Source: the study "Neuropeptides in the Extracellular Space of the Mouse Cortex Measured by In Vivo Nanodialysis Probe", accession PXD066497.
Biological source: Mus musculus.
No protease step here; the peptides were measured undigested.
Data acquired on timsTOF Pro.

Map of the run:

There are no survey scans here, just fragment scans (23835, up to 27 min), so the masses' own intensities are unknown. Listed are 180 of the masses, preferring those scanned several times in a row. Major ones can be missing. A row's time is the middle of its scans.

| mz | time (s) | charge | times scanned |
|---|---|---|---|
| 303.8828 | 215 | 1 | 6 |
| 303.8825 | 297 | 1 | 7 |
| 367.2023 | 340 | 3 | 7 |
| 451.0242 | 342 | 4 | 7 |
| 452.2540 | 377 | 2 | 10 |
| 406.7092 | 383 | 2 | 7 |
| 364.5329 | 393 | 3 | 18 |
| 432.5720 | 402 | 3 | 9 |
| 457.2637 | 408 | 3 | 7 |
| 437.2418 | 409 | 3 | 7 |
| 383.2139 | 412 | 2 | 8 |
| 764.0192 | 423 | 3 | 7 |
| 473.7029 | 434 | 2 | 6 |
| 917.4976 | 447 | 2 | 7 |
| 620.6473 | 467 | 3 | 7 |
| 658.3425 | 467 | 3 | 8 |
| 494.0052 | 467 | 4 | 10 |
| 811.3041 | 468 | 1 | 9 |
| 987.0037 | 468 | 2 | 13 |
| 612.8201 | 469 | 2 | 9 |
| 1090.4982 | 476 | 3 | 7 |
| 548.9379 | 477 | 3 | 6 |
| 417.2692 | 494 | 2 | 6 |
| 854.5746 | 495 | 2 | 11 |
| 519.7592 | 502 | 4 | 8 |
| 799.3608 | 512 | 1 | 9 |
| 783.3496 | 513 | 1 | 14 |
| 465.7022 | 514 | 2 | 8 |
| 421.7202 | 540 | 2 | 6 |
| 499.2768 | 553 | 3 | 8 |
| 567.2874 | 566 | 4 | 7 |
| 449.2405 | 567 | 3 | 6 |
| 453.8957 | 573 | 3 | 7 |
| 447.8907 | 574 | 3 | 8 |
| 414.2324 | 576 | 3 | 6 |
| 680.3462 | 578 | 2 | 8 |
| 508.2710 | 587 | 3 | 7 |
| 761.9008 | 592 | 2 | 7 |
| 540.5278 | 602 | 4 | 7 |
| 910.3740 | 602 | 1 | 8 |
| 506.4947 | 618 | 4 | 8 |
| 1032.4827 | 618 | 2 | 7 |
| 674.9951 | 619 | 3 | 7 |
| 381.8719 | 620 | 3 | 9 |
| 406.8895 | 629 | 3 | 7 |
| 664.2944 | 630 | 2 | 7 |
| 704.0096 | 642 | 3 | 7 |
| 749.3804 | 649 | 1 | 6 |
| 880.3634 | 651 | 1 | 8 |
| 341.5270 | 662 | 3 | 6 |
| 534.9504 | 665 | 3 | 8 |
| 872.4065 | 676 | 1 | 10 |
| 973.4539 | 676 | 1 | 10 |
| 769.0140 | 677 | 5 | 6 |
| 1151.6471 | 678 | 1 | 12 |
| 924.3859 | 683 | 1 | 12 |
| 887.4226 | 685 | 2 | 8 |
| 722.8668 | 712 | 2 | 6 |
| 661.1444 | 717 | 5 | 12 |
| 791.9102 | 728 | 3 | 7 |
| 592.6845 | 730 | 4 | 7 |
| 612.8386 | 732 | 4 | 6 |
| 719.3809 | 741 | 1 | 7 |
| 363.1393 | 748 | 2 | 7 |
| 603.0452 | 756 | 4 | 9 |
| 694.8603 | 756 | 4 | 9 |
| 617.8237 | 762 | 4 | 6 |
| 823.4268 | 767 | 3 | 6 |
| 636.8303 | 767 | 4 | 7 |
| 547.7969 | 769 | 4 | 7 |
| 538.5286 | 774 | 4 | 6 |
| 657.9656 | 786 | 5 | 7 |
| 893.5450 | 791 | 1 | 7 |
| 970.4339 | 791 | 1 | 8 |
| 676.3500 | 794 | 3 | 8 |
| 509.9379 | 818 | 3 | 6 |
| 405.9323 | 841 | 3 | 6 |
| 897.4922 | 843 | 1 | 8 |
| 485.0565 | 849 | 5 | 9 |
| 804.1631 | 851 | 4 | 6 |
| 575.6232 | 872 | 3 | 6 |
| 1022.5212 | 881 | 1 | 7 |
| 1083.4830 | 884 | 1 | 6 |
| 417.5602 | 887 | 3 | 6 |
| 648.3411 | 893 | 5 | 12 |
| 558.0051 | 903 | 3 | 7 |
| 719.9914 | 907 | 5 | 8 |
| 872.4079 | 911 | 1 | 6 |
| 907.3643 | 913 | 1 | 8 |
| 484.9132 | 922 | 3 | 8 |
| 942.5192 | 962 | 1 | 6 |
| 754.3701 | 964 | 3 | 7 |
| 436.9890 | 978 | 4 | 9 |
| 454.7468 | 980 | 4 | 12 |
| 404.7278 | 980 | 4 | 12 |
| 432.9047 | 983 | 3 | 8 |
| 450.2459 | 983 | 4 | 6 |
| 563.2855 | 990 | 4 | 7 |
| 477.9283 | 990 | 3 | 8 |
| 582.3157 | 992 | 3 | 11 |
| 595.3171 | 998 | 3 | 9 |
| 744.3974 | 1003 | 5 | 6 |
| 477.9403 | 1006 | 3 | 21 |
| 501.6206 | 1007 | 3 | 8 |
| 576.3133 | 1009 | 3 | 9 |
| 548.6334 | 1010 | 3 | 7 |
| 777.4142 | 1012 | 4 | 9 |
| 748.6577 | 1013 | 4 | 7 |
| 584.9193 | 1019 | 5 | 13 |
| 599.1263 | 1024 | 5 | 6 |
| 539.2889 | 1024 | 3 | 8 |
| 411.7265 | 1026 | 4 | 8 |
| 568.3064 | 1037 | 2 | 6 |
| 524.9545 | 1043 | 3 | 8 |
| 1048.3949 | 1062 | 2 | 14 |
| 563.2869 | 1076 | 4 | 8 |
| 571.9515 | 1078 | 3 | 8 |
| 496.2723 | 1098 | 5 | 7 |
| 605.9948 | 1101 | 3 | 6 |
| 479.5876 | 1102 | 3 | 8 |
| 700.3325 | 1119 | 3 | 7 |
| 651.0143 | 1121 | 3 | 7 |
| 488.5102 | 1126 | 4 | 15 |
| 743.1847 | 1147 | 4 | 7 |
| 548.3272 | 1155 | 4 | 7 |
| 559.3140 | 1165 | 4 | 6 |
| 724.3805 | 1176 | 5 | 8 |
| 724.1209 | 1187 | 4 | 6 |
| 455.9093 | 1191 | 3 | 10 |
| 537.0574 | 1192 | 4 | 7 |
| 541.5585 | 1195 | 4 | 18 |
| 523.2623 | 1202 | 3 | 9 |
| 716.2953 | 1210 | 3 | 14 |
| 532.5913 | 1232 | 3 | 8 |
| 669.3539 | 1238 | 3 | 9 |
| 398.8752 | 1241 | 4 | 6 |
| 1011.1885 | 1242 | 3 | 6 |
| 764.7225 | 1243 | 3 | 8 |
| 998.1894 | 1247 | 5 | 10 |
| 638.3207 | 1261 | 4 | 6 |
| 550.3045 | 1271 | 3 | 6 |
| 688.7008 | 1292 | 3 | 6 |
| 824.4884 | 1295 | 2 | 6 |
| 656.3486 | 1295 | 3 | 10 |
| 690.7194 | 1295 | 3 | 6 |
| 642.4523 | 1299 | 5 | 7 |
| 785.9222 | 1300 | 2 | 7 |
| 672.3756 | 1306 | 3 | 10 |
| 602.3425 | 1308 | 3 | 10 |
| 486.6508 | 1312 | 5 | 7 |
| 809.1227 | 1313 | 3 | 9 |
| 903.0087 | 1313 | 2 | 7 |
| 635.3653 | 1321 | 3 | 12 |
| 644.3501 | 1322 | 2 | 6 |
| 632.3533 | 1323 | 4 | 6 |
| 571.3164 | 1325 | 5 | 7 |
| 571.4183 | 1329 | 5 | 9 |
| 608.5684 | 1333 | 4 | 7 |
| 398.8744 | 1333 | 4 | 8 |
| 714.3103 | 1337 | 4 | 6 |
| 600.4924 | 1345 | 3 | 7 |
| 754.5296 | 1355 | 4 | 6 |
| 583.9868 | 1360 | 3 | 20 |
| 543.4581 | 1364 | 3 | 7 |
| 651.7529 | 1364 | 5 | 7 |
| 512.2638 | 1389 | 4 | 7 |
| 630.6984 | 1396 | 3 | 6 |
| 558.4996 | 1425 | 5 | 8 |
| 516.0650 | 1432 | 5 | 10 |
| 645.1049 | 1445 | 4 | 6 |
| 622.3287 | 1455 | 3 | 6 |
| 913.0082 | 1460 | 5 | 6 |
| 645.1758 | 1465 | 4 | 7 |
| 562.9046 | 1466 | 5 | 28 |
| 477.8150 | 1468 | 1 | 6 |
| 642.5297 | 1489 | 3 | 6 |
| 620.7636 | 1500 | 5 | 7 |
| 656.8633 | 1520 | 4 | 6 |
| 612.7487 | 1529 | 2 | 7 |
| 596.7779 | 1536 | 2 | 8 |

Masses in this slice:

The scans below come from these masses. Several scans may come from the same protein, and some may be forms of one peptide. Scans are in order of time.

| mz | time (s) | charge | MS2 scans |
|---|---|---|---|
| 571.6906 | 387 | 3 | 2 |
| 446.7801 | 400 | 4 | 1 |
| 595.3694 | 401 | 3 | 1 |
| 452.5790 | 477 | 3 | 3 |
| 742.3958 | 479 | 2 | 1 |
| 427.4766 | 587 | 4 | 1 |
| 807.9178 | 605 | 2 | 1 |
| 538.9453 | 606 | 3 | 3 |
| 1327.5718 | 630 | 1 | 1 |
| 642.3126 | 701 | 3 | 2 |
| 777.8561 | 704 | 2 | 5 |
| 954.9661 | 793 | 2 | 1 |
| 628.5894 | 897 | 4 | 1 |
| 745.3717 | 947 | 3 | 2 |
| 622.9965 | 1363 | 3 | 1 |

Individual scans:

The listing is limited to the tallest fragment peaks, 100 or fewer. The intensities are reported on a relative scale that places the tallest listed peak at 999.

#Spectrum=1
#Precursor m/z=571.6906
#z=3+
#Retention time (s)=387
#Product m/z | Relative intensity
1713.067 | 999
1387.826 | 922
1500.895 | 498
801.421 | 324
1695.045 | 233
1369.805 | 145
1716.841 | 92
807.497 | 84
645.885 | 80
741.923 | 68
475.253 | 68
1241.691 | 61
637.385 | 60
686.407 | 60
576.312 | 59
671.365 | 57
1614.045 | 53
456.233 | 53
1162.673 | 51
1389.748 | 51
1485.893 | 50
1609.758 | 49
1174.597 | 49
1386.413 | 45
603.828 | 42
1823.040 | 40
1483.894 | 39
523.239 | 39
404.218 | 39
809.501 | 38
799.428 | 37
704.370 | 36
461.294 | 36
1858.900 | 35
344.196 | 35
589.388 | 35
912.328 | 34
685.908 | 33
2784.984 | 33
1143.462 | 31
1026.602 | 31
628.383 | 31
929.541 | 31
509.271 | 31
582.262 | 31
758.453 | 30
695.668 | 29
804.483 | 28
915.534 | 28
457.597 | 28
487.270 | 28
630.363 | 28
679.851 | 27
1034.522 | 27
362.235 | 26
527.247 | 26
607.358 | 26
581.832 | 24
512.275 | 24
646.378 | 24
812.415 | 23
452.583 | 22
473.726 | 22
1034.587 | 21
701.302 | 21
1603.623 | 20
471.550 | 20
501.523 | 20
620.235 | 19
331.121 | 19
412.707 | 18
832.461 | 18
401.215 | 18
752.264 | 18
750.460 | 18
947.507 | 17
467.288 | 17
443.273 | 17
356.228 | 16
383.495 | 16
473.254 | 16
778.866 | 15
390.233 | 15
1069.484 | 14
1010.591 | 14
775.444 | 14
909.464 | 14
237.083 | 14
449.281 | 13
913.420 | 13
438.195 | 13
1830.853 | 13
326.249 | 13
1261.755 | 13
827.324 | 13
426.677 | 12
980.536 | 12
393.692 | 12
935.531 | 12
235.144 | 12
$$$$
Rank 1: VLLPKKTESQKVKSK
How sure: 99%
What each peak is: 1387.83 -> y12; 1500.90 -> y13; 1369.81 -> y12-H2O; 807.50 -> y14²⁺; 645.89 -> y11²⁺; 637.39 -> y11-NH3²⁺; 671.37 -> PKKTES internal; 1162.67 -> y10; 1483.89 -> y13-NH3; 589.39 -> y5; 685.91 -> y12-NH3²⁺; 509.27 -> y9-NH3²⁺; 804.48 -> y7; 915.53 -> y8-H2O; 362.24 -> y3; 581.83 -> y10²⁺; 1034.59 -> y9; 356.23 -> QKV internal; 326.25 -> b3

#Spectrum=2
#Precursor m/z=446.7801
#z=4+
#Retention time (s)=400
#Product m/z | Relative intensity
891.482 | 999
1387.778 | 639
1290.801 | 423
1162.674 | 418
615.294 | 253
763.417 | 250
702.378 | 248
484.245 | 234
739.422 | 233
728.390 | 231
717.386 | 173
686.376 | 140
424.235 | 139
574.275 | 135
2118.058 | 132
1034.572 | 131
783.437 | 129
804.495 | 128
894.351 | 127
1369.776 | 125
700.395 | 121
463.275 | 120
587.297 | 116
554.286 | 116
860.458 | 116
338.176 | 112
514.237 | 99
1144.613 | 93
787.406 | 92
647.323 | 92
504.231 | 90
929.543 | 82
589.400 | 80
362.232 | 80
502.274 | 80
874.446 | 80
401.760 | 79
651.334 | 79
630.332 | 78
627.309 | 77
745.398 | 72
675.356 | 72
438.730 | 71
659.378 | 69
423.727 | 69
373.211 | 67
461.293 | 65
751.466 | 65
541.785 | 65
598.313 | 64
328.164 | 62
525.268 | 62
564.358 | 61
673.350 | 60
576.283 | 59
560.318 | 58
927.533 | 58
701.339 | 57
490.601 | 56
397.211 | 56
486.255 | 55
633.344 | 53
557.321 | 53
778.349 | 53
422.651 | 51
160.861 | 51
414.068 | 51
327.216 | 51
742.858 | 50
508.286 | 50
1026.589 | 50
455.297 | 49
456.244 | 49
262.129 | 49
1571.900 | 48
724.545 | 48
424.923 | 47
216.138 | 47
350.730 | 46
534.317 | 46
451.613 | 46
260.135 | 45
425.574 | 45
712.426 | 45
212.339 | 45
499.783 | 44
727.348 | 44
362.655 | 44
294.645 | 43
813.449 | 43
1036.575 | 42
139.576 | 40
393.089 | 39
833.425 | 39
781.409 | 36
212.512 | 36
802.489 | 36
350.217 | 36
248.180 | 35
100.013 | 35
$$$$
Against scan 1, this peptide measures about 71.04 Da heavier. Recurring here: that scan's y3, y5, y7, y9 and y10.
Rank 1: AVLLPKKTESQKVKSK
How sure: 90%
What each peak is: 1162.67 -> y10; 1034.57 -> y9; 804.50 -> y7; 463.28 -> y12³⁺; 589.40 -> y5; 362.23 -> y3; 216.14 -> y2-H2O; 534.32 -> b10²⁺

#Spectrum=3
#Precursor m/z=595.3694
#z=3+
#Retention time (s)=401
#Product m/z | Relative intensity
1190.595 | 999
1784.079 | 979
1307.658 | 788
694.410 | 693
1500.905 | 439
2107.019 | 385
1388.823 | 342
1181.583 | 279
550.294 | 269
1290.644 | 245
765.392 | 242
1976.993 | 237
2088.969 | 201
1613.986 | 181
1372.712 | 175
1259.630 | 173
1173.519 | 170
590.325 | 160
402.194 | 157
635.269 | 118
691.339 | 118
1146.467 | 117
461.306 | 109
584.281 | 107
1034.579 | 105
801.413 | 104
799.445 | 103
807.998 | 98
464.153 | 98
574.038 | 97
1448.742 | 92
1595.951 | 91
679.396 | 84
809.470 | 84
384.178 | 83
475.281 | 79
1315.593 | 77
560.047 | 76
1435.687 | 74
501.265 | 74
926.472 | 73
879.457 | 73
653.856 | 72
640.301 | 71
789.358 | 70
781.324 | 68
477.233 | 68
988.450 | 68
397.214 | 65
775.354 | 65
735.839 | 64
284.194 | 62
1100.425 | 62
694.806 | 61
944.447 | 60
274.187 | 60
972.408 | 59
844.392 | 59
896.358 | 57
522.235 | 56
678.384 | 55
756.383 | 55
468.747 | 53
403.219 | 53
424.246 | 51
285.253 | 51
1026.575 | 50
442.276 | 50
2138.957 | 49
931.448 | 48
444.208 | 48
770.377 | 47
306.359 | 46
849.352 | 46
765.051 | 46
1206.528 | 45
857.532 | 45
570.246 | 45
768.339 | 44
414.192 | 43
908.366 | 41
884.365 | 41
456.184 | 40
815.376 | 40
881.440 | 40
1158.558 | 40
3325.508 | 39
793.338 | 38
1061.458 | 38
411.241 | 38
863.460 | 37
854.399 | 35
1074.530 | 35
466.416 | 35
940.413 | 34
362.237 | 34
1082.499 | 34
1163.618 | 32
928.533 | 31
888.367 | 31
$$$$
Compared with scan 1, this peptide measures about 71.04 Da heavier. Recurring here: scan 1's y3, y9 and y13.
Rank 1: AVLLPKKTESQKVKSK
How sure: 90%
What each peak is: 1784.08 -> p; 694.41 -> y12²⁺; 1500.91 -> y13; 1613.99 -> y14; 461.31 -> y4; 1034.58 -> y9; 284.19 -> b3; 362.24 -> y3
Likely co-fragmented peptide: SGKEVKGEEKGENQNSKFEVR, 4+, precursor 595.55. Ions: 274.19 -> y2; 402.19 -> b4; 501.27 -> b5; 550.29 -> y4; 2107.02 -> y18

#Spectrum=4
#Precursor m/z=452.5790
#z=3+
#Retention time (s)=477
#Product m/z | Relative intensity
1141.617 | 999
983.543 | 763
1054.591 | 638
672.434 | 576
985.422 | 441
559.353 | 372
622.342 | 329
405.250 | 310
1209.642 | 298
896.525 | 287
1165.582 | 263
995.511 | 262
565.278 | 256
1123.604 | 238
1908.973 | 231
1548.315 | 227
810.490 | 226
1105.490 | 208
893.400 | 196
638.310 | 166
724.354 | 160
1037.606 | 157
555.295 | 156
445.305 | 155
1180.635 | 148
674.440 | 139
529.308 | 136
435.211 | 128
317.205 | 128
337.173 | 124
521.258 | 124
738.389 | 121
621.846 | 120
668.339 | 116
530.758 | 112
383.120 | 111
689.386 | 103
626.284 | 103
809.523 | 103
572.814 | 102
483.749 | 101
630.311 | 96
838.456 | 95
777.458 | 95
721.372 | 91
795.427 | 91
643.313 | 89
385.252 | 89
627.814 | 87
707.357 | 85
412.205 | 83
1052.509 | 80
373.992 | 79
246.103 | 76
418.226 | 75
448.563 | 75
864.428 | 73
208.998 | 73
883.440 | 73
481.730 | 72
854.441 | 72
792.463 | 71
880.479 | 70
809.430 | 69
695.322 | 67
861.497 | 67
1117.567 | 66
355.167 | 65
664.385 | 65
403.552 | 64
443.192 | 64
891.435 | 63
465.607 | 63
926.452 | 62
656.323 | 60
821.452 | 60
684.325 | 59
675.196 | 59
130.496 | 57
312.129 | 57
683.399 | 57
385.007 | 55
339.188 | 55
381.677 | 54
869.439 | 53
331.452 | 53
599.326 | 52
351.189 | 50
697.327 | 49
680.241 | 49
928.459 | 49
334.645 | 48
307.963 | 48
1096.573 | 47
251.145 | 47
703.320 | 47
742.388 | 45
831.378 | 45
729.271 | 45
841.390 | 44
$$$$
Rank 1: [+42.0106]-ATSASSHLNKGIK
How sure: 99%
What each peak is: 1141.62 -> y11; 983.54 -> y9; 1054.59 -> y10; 672.43 -> y6; 559.35 -> y5; 405.25 -> y7²⁺; 896.53 -> y8; 1123.60 -> y11-H2O; 893.40 -> b9-H2O; 445.31 -> y4; 621.85 -> y12²⁺; 792.46 -> y7-NH3; 312.13 -> SSH internal

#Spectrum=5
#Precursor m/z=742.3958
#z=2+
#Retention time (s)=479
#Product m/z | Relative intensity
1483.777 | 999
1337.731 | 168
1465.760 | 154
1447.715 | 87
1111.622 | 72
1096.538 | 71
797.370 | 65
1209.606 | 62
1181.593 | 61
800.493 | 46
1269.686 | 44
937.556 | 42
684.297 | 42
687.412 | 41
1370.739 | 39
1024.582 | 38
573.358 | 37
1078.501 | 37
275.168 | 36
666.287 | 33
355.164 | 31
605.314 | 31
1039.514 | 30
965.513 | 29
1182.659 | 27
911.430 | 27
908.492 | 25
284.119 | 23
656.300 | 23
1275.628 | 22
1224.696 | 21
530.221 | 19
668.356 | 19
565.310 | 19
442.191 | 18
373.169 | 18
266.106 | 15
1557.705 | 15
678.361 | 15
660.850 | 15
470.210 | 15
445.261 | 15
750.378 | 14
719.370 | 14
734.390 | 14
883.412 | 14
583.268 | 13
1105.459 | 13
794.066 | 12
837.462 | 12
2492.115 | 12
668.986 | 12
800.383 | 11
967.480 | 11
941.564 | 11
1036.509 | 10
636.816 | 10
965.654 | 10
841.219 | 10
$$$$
Relative to scan 4, the neutral mass is about 128.06 Da heavier. Shifted by that mass: scan 4's y5 to 687.41 (y6 here), y6 to 800.49 (y7 here), y8 to 1024.58 (y9 here), y9 to 1111.62 (y10 here), y10 to 1182.66 (y11 here).
Rank 1: [+42.0106]-ATSASSHLNKGIKQ
How sure: 99%
What each peak is: 1483.78 -> p; 1337.73 -> b13; 1111.62 -> y10; 1096.54 -> b11; 797.37 -> b8; 1209.61 -> b12; 800.49 -> y7; 1269.69 -> y12; 937.56 -> y8; 684.30 -> b7; 687.41 -> y6; 1370.74 -> y13; 1024.58 -> y9; 275.17 -> y2; 666.29 -> b7-H2O; 355.16 -> b4-H2O; 605.31 -> b12²⁺; 1039.51 -> b10; 1182.66 -> y11; 911.43 -> b9; 284.12 -> b3-H2O; 656.30 -> a7; 442.19 -> b5-H2O; 373.17 -> b4; 660.85 -> b13-NH3²⁺

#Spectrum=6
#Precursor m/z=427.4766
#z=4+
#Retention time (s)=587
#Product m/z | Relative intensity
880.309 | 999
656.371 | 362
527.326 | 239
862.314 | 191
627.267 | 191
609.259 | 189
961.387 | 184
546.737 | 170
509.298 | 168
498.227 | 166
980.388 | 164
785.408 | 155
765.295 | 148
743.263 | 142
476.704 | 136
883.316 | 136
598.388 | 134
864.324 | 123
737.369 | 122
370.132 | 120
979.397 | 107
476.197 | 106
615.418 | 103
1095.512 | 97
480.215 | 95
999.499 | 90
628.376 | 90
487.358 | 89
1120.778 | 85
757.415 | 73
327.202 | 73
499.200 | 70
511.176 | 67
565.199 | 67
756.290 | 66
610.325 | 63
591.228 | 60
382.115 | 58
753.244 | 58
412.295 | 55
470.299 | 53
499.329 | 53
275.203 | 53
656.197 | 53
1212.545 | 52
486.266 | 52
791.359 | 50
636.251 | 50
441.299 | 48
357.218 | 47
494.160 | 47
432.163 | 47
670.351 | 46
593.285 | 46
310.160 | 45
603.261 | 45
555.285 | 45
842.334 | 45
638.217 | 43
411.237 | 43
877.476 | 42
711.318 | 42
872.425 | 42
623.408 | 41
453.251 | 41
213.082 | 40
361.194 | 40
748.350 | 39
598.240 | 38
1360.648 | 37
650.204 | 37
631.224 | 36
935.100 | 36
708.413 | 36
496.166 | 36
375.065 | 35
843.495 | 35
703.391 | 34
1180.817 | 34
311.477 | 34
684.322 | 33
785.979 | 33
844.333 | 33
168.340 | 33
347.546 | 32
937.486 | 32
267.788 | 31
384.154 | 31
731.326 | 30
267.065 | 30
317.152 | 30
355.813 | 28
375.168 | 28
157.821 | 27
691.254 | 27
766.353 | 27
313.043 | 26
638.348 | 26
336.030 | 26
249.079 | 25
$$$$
Rank 1: HTMEHEDVIQIVKK
How sure: 99%
What each peak is: 880.31 -> b7; 527.33 -> y9-H2O²⁺; 862.31 -> b7-H2O; 961.39 -> b8-H2O; 546.74 -> b9²⁺; 785.41 -> y13²⁺; 765.30 -> b6; 598.39 -> y5-NH3; 979.40 -> b8; 615.42 -> y5; 487.36 -> y4; 499.20 -> b4; 511.18 -> EHED internal; 275.20 -> y2; 636.25 -> b5

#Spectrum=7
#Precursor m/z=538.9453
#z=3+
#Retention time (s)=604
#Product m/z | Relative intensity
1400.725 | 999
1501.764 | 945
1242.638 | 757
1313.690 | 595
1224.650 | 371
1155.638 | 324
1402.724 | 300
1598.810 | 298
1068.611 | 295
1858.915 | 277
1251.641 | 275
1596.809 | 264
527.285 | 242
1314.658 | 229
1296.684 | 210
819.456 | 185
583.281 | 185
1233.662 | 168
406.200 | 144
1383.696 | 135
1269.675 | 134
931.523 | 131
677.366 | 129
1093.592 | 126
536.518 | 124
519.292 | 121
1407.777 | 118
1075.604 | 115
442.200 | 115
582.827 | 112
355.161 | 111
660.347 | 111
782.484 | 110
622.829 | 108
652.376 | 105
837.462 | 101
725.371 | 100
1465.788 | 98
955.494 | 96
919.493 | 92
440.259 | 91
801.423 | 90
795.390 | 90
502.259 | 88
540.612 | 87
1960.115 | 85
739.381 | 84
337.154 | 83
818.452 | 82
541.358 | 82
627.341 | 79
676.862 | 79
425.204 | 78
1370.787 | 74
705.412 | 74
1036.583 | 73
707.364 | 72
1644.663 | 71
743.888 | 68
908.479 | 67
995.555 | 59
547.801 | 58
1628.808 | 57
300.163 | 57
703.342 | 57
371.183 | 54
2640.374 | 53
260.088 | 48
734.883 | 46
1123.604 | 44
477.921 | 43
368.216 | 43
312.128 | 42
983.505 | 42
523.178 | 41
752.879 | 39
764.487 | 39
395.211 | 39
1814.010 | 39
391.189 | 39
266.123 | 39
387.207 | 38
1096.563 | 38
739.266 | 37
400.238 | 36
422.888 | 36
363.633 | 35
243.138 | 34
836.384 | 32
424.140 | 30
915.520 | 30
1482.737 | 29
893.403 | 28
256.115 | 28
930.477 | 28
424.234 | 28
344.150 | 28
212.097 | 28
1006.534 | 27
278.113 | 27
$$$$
Against scan 5, this peptide measures about 131.04 Da heavier. Moved by the same mass: that scan's y6 to 818.45 (y7 here), y7 to 931.52 (y8 here), y8 to 1068.61 (y9 here), y9 to 1155.64 (y10 here), y10 to 1242.64 (y11 here).
Rank 1: [+42.0106]-ATSASSHLNKGIKQM
How sure: 99%
What each peak is: 1400.73 -> y13; 1501.76 -> y14; 1242.64 -> y11; 1313.69 -> y12; 1224.65 -> y11-H2O; 1155.64 -> y10; 1068.61 -> y9; 1296.68 -> y12-NH3; 1383.70 -> y13-NH3; 931.52 -> y8; 519.29 -> y4; 442.20 -> b5-H2O; 355.16 -> b4-H2O; 660.35 -> b13-H2O²⁺; 1465.79 -> b14; 801.42 -> y7-NH3; 502.26 -> y4-NH3; 818.45 -> y7; 300.16 -> NKG internal; 312.13 -> SSH internal; 893.40 -> b9-H2O; 278.11 -> y2

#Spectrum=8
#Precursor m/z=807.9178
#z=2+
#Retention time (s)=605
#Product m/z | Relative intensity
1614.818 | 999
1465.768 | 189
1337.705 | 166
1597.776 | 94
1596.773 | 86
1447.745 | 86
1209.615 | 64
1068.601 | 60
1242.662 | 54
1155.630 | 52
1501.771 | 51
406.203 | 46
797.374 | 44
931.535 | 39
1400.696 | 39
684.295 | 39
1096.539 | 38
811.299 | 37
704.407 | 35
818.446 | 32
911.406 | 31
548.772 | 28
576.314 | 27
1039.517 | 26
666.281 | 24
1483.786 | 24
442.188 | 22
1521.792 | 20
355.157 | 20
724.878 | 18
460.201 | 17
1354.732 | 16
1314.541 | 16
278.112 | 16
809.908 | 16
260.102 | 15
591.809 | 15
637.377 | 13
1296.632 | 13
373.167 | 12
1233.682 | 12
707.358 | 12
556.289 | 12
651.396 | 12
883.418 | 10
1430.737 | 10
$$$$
The same neutral mass as scan 7, at another charge and at about the same time. Shared peaks include scan 7's y2, y7, y8, y9, y10, y11, y13 and y14.
Rank 1: [+42.0106]-ATSASSHLNKGIKQM
How sure: 99%
What each peak is: 1614.82 -> p; 1465.77 -> b14; 1337.71 -> b13; 1447.75 -> b14-H2O; 1209.62 -> b12; 1068.60 -> y9; 1242.66 -> y11; 1155.63 -> y10; 1501.77 -> y14; 406.20 -> y3; 797.37 -> b8; 931.54 -> y8; 1400.70 -> y13; 684.30 -> b7; 1096.54 -> b11; 704.41 -> y6; 818.45 -> y7; 911.41 -> b9; 548.77 -> b11²⁺; 576.31 -> y5; 1039.52 -> b10; 666.28 -> b7-H2O; 1483.79 -> y14-H2O; 442.19 -> b5-H2O; 355.16 -> b4-H2O; 724.88 -> b14-NH3²⁺; 460.20 -> b5; 278.11 -> y2; 373.17 -> b4; 883.42 -> a9

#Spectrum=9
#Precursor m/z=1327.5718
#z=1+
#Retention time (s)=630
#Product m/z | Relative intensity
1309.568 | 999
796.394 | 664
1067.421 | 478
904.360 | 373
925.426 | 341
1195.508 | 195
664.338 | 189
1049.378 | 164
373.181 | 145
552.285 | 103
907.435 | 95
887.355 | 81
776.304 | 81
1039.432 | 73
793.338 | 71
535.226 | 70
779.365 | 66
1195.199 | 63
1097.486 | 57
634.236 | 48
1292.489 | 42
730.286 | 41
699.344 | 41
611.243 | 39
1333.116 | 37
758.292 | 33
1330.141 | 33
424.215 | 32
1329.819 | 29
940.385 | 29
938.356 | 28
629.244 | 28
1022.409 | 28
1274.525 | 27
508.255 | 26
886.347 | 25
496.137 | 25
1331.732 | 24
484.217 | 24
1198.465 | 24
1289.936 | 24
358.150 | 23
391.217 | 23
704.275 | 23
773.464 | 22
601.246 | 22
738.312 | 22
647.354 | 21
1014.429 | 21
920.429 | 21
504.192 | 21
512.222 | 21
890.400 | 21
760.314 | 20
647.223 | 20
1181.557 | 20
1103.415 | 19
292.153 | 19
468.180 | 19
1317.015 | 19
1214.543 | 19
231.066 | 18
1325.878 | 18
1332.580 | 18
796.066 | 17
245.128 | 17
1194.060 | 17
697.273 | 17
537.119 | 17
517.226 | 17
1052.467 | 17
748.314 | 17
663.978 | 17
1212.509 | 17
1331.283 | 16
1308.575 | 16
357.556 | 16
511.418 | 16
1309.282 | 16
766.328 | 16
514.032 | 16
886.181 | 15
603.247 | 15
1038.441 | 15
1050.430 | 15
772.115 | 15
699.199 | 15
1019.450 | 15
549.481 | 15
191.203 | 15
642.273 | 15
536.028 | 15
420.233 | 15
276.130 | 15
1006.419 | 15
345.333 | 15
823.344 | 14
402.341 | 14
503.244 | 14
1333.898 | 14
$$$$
Rank 1: ETGDEPFQYKN
How sure: 99%
What each peak is: 1309.57 -> p-H2O; 796.39 -> y6; 1067.42 -> b9; 904.36 -> b8; 925.43 -> y7; 1195.51 -> b10; 664.34 -> PFQYK internal; 552.29 -> y4; 907.44 -> y7-H2O; 887.36 -> b8-NH3; 776.30 -> b7; 1039.43 -> a9; 779.37 -> y6-NH3; 1097.49 -> y9; 699.34 -> y5; 758.29 -> b7-H2O; 424.22 -> y3; 629.24 -> b6; 886.35 -> b8-H2O; 601.25 -> a6; 245.13 -> PF internal; 748.31 -> a7; 276.13 -> FQ internal

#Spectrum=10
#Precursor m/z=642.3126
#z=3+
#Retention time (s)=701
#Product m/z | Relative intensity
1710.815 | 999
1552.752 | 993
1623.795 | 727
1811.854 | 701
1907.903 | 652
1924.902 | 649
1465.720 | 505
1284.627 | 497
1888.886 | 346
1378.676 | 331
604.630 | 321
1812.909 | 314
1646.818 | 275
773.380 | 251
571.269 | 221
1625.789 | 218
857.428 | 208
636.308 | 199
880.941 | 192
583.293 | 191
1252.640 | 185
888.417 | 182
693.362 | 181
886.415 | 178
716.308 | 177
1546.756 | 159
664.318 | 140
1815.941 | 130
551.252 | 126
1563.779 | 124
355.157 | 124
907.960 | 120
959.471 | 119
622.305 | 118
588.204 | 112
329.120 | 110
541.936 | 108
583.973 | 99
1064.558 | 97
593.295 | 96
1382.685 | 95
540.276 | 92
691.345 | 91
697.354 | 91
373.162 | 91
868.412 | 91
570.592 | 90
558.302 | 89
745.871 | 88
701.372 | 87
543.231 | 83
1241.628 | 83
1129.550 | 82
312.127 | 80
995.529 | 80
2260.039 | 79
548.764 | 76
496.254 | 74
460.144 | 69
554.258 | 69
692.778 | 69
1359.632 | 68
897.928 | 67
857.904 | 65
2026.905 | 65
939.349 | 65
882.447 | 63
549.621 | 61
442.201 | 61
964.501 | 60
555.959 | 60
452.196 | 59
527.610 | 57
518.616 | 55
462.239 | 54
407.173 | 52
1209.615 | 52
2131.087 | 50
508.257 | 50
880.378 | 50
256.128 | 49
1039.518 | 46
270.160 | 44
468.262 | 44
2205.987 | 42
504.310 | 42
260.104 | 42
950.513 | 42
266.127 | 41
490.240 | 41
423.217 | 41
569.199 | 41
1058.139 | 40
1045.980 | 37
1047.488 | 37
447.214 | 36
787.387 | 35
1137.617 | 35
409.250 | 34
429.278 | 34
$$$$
Against scan 8, the neutral mass is about 310.09 Da heavier. Recurring here: scan 8's b10, b11²⁺ and b12. Moved by the same mass: scan 8's y2 to 588.20 (y4 here), y3 to 716.31 (y5 here), y5 to 886.42 (y7 here), y8 to 1241.63 (y10 here), y9 to 1378.68 (y11 here).
Rank 1: [+42.0106]-ATSASSHLNKGIKQMYM[+15.9949]
How sure: 75%
Other possibilities: [+42.0106]-ATSASSHLNKGIKQM[+15.9949]YM - 20%
The peaks do not settle the modification site.
What each peak is, assuming the first: 1710.82 -> y15; 1552.75 -> y13; 1623.80 -> y14; 1811.85 -> y16; 1924.90 -> p; 1465.72 -> y12; 1378.68 -> y11; 604.63 -> y16³⁺; 1646.82 -> y15-CH4SO; 636.31 -> p-H2O³⁺; 886.42 -> y7; 716.31 -> y5; 355.16 -> b4-H2O; 588.20 -> y4; 329.12 -> y2; 541.94 -> y14³⁺; 1241.63 -> y10; 312.13 -> SSH internal; 548.76 -> b11²⁺; 897.93 -> y16-NH3²⁺; 442.20 -> b5-H2O; 1209.62 -> b12; 1039.52 -> b10; 950.51 -> y8-CH4SO; 447.21 -> b9-H2O²⁺

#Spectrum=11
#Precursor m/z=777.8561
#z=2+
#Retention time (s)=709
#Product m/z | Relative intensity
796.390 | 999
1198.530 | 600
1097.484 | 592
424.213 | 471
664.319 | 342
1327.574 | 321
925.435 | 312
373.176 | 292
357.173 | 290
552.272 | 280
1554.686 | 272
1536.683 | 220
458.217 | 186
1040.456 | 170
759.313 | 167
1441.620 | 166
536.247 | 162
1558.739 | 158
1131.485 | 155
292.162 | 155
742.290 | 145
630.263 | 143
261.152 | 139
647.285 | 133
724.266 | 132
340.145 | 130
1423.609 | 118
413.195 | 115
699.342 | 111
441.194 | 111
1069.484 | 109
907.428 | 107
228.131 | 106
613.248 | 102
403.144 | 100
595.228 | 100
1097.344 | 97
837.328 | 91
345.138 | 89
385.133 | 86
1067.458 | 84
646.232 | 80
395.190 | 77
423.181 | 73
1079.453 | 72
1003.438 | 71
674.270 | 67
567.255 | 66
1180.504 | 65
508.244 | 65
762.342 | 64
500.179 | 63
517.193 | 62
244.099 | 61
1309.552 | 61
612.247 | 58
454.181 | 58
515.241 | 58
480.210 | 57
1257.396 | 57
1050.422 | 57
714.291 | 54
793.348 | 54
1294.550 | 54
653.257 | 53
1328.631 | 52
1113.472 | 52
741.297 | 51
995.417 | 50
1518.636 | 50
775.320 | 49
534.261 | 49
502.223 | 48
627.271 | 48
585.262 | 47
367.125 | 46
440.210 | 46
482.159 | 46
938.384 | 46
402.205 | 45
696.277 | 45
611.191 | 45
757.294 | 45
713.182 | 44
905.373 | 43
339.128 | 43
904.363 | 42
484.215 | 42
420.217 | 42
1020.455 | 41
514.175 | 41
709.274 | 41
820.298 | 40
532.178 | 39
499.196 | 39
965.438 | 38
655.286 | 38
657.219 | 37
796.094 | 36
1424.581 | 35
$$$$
Relative to scan 9, the neutral mass is about 227.13 Da heavier. The peaks in common include scan 9's y3, y4, y5, y6, y7 and y9. Shifted by that mass: that scan's b7 to 1003.44 (b9 here), b8 to 1131.49 (b10 here), b9 to 1294.55 (b11 here).
Rank 1: LNETGDEPFQYKN
How sure: 99%
What each peak is: 796.39 -> y6; 1198.53 -> y10; 1097.48 -> y9; 424.21 -> y3; 1327.57 -> y11; 925.44 -> y7; 357.17 -> b3; 552.27 -> y4; 1554.69 -> p; 458.22 -> b4; 1040.46 -> y8; 759.31 -> b7; 1441.62 -> y12; 536.25 -> PFQY internal; 1131.49 -> b10; 292.16 -> YK internal; 742.29 -> b7-NH3; 630.26 -> b6; 261.15 -> y2; 340.15 -> b3-NH3; 1423.61 -> y12-H2O; 699.34 -> y5; 441.19 -> b4-NH3; 907.43 -> y7-H2O; 228.13 -> b2; 613.25 -> b6-NH3; 403.14 -> ETGD internal; 345.14 -> NET internal; 1079.45 -> y9-H2O; 1003.44 -> b9; 1180.50 -> y10-H2O; 1309.55 -> y11-H2O; 612.25 -> b6-H2O; 515.24 -> b5; 1294.55 -> b11; 1113.47 -> b10-H2O; 741.30 -> b7-H2O; 534.26 -> y4-H2O; 502.22 -> EPFQ internal; 440.21 -> b4-H2O; 420.22 -> QYK internal; 655.29 -> y11-H2O²⁺; 1424.58 -> y12-NH3

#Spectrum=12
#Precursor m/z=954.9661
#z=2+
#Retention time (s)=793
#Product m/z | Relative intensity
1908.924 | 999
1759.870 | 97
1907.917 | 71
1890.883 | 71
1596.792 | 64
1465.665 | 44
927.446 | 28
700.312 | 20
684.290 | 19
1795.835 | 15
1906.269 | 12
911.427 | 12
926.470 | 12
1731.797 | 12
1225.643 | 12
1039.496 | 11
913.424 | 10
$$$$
Relative to scan 8, the neutral mass is about 294.10 Da heavier. Shared peaks include that scan's b7, b9 and b10. Moved by the same mass: that scan's b14 to 1759.87 (b16 here), y3 to 700.31 (y5 here), y8 to 1225.64 (y10 here).
Rank 1: [+42.0106]-ATSASSHLNKGIKQMYM
How sure: 90%
What each peak is: 1908.92 -> p; 1759.87 -> b16; 1596.79 -> b15; 700.31 -> y5; 684.29 -> b7; 911.43 -> b9; 1225.64 -> y10; 1039.50 -> b10

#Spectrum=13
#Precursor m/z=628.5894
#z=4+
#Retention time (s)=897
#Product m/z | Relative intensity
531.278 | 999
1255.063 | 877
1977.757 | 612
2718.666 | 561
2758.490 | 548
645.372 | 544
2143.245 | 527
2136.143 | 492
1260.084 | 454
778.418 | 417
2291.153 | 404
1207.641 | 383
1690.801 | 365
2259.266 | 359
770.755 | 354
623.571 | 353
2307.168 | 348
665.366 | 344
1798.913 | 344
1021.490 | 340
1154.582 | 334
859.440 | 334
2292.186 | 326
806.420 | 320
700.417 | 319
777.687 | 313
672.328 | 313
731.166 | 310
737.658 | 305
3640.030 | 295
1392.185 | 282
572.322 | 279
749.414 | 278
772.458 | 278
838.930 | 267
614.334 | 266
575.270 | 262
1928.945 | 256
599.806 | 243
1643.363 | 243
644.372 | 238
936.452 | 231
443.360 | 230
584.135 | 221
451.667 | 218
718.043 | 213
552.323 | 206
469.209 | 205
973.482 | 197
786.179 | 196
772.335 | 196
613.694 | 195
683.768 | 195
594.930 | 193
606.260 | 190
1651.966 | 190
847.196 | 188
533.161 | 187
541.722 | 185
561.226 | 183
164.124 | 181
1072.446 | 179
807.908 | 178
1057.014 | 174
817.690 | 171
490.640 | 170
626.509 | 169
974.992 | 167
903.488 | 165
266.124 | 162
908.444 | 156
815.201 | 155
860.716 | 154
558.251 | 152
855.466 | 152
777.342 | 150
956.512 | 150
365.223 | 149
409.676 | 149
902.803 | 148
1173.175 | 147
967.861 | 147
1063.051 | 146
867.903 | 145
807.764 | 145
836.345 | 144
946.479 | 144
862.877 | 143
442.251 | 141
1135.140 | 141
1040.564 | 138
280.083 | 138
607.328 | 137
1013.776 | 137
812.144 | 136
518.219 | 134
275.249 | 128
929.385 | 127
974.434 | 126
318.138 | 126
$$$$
Rank 1: PNIKIFSGSSHQDLSQKIADRLG
How sure: 75%
Other possibilities: something unlisted - 25%
What each peak is: 531.28 -> y5; 1207.64 -> y22²⁺; 1798.91 -> y17; 806.42 -> b15²⁺; 772.46 -> y7; 1928.95 -> y18-NH3; 644.37 -> y6; 973.48 -> y18²⁺; 442.25 -> y8-NH3²⁺

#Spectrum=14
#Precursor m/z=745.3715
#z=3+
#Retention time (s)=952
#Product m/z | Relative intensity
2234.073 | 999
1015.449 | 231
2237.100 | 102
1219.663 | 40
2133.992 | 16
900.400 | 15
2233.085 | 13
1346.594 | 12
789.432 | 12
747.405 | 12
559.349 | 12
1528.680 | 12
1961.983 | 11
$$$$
Rank 1: DRRPSANCDPYAVTEAIVRT
How sure: 90%
What each peak is: 2234.07 -> p; 1015.45 -> b9; 1219.66 -> y11; 900.40 -> b8; 1346.59 -> b12; 789.43 -> y7; 559.35 -> y5; 1528.68 -> b14-H2O

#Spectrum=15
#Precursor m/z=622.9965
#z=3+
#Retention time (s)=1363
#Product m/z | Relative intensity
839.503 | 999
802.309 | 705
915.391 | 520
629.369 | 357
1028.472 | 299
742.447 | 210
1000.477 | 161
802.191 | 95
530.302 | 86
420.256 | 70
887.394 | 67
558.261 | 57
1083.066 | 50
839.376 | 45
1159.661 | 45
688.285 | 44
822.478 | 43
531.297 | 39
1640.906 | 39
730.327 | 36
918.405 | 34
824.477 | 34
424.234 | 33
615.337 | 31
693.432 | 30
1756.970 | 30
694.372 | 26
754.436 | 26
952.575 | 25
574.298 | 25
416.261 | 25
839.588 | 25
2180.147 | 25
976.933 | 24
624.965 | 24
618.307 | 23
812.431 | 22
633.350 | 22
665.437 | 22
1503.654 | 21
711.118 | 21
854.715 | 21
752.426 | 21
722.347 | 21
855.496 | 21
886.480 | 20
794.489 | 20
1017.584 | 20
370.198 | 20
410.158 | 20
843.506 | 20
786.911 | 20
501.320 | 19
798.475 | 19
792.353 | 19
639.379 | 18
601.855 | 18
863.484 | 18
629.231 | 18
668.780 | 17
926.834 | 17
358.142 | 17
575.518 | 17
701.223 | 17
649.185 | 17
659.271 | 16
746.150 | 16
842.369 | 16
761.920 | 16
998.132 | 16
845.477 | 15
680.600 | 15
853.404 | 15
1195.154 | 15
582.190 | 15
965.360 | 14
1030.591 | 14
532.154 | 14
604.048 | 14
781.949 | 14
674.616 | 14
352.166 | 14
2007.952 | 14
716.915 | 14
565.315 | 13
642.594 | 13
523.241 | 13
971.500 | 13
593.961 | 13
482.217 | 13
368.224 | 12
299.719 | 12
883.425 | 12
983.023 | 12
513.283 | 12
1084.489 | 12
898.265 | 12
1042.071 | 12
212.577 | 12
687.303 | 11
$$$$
Rank 1: [+42.0106]-GNRGMEDLIPLVNRLQ
How sure: 90%
What each peak is: 839.50 -> y7; 802.31 -> b7; 915.39 -> b8; 629.37 -> y5; 1028.47 -> b9; 742.45 -> y6; 1000.48 -> a9; 530.30 -> y4; 420.26 -> y7²⁺; 887.39 -> a8; 822.48 -> y7-NH3; 693.43 -> PLVNRL internal; 952.58 -> y8; 416.26 -> y3; 352.17 -> b3-H2O

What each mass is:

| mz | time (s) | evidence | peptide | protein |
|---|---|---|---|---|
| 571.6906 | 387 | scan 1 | VLLPKKTESQKVKSK | H2aj |
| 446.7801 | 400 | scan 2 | AVLLPKKTESQKVKSK | H2aj |
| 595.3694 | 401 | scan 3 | AVLLPKKTESQKVKSK | H2aj |
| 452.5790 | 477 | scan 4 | [+42.0106]-ATSASSHLNKGIK | Glul |
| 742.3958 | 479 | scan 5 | [+42.0106]-ATSASSHLNKGIKQ | Glul |
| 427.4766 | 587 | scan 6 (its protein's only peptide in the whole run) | HTMEHEDVIQIVKK | Drg2 (rests on one peptide) |
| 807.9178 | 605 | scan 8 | [+42.0106]-ATSASSHLNKGIKQM | Glul |
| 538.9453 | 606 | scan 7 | [+42.0106]-ATSASSHLNKGIKQM | Glul |
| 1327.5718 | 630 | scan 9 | ETGDEPFQYKN | Glul |
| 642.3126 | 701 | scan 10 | [+42.0106]-ATSASSHLNKGIKQMYM[+15.9949] (site uncertain) | Glul |
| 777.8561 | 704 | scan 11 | LNETGDEPFQYKN | Glul |
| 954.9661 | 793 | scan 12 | [+42.0106]-ATSASSHLNKGIKQMYM | Glul |
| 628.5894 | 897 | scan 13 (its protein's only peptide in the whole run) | PNIKIFSGSSHQDLSQKIADRLG (uncertain) | Prps1, if the peptide is right (rests on one peptide) |
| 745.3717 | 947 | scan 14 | DRRPSANCDPYAVTEAIVRT | Glul |
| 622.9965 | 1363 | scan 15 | [+42.0106]-GNRGMEDLIPLVNRLQ | Dnm1 |

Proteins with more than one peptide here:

- Scans 1, 2 and 3: 2 peptides of Histone H2A.J (H2aj, Q8R1M2). These scans cover residues 114-129 of its 129 residues.
- Scans 4, 5, 7, 8, 9, 10, 11, 12 and 14: 7 peptides of Glutamine synthetase (Glul, P15105). These scans cover residues 2-18, 339-358 and 361-373 of its 373 residues.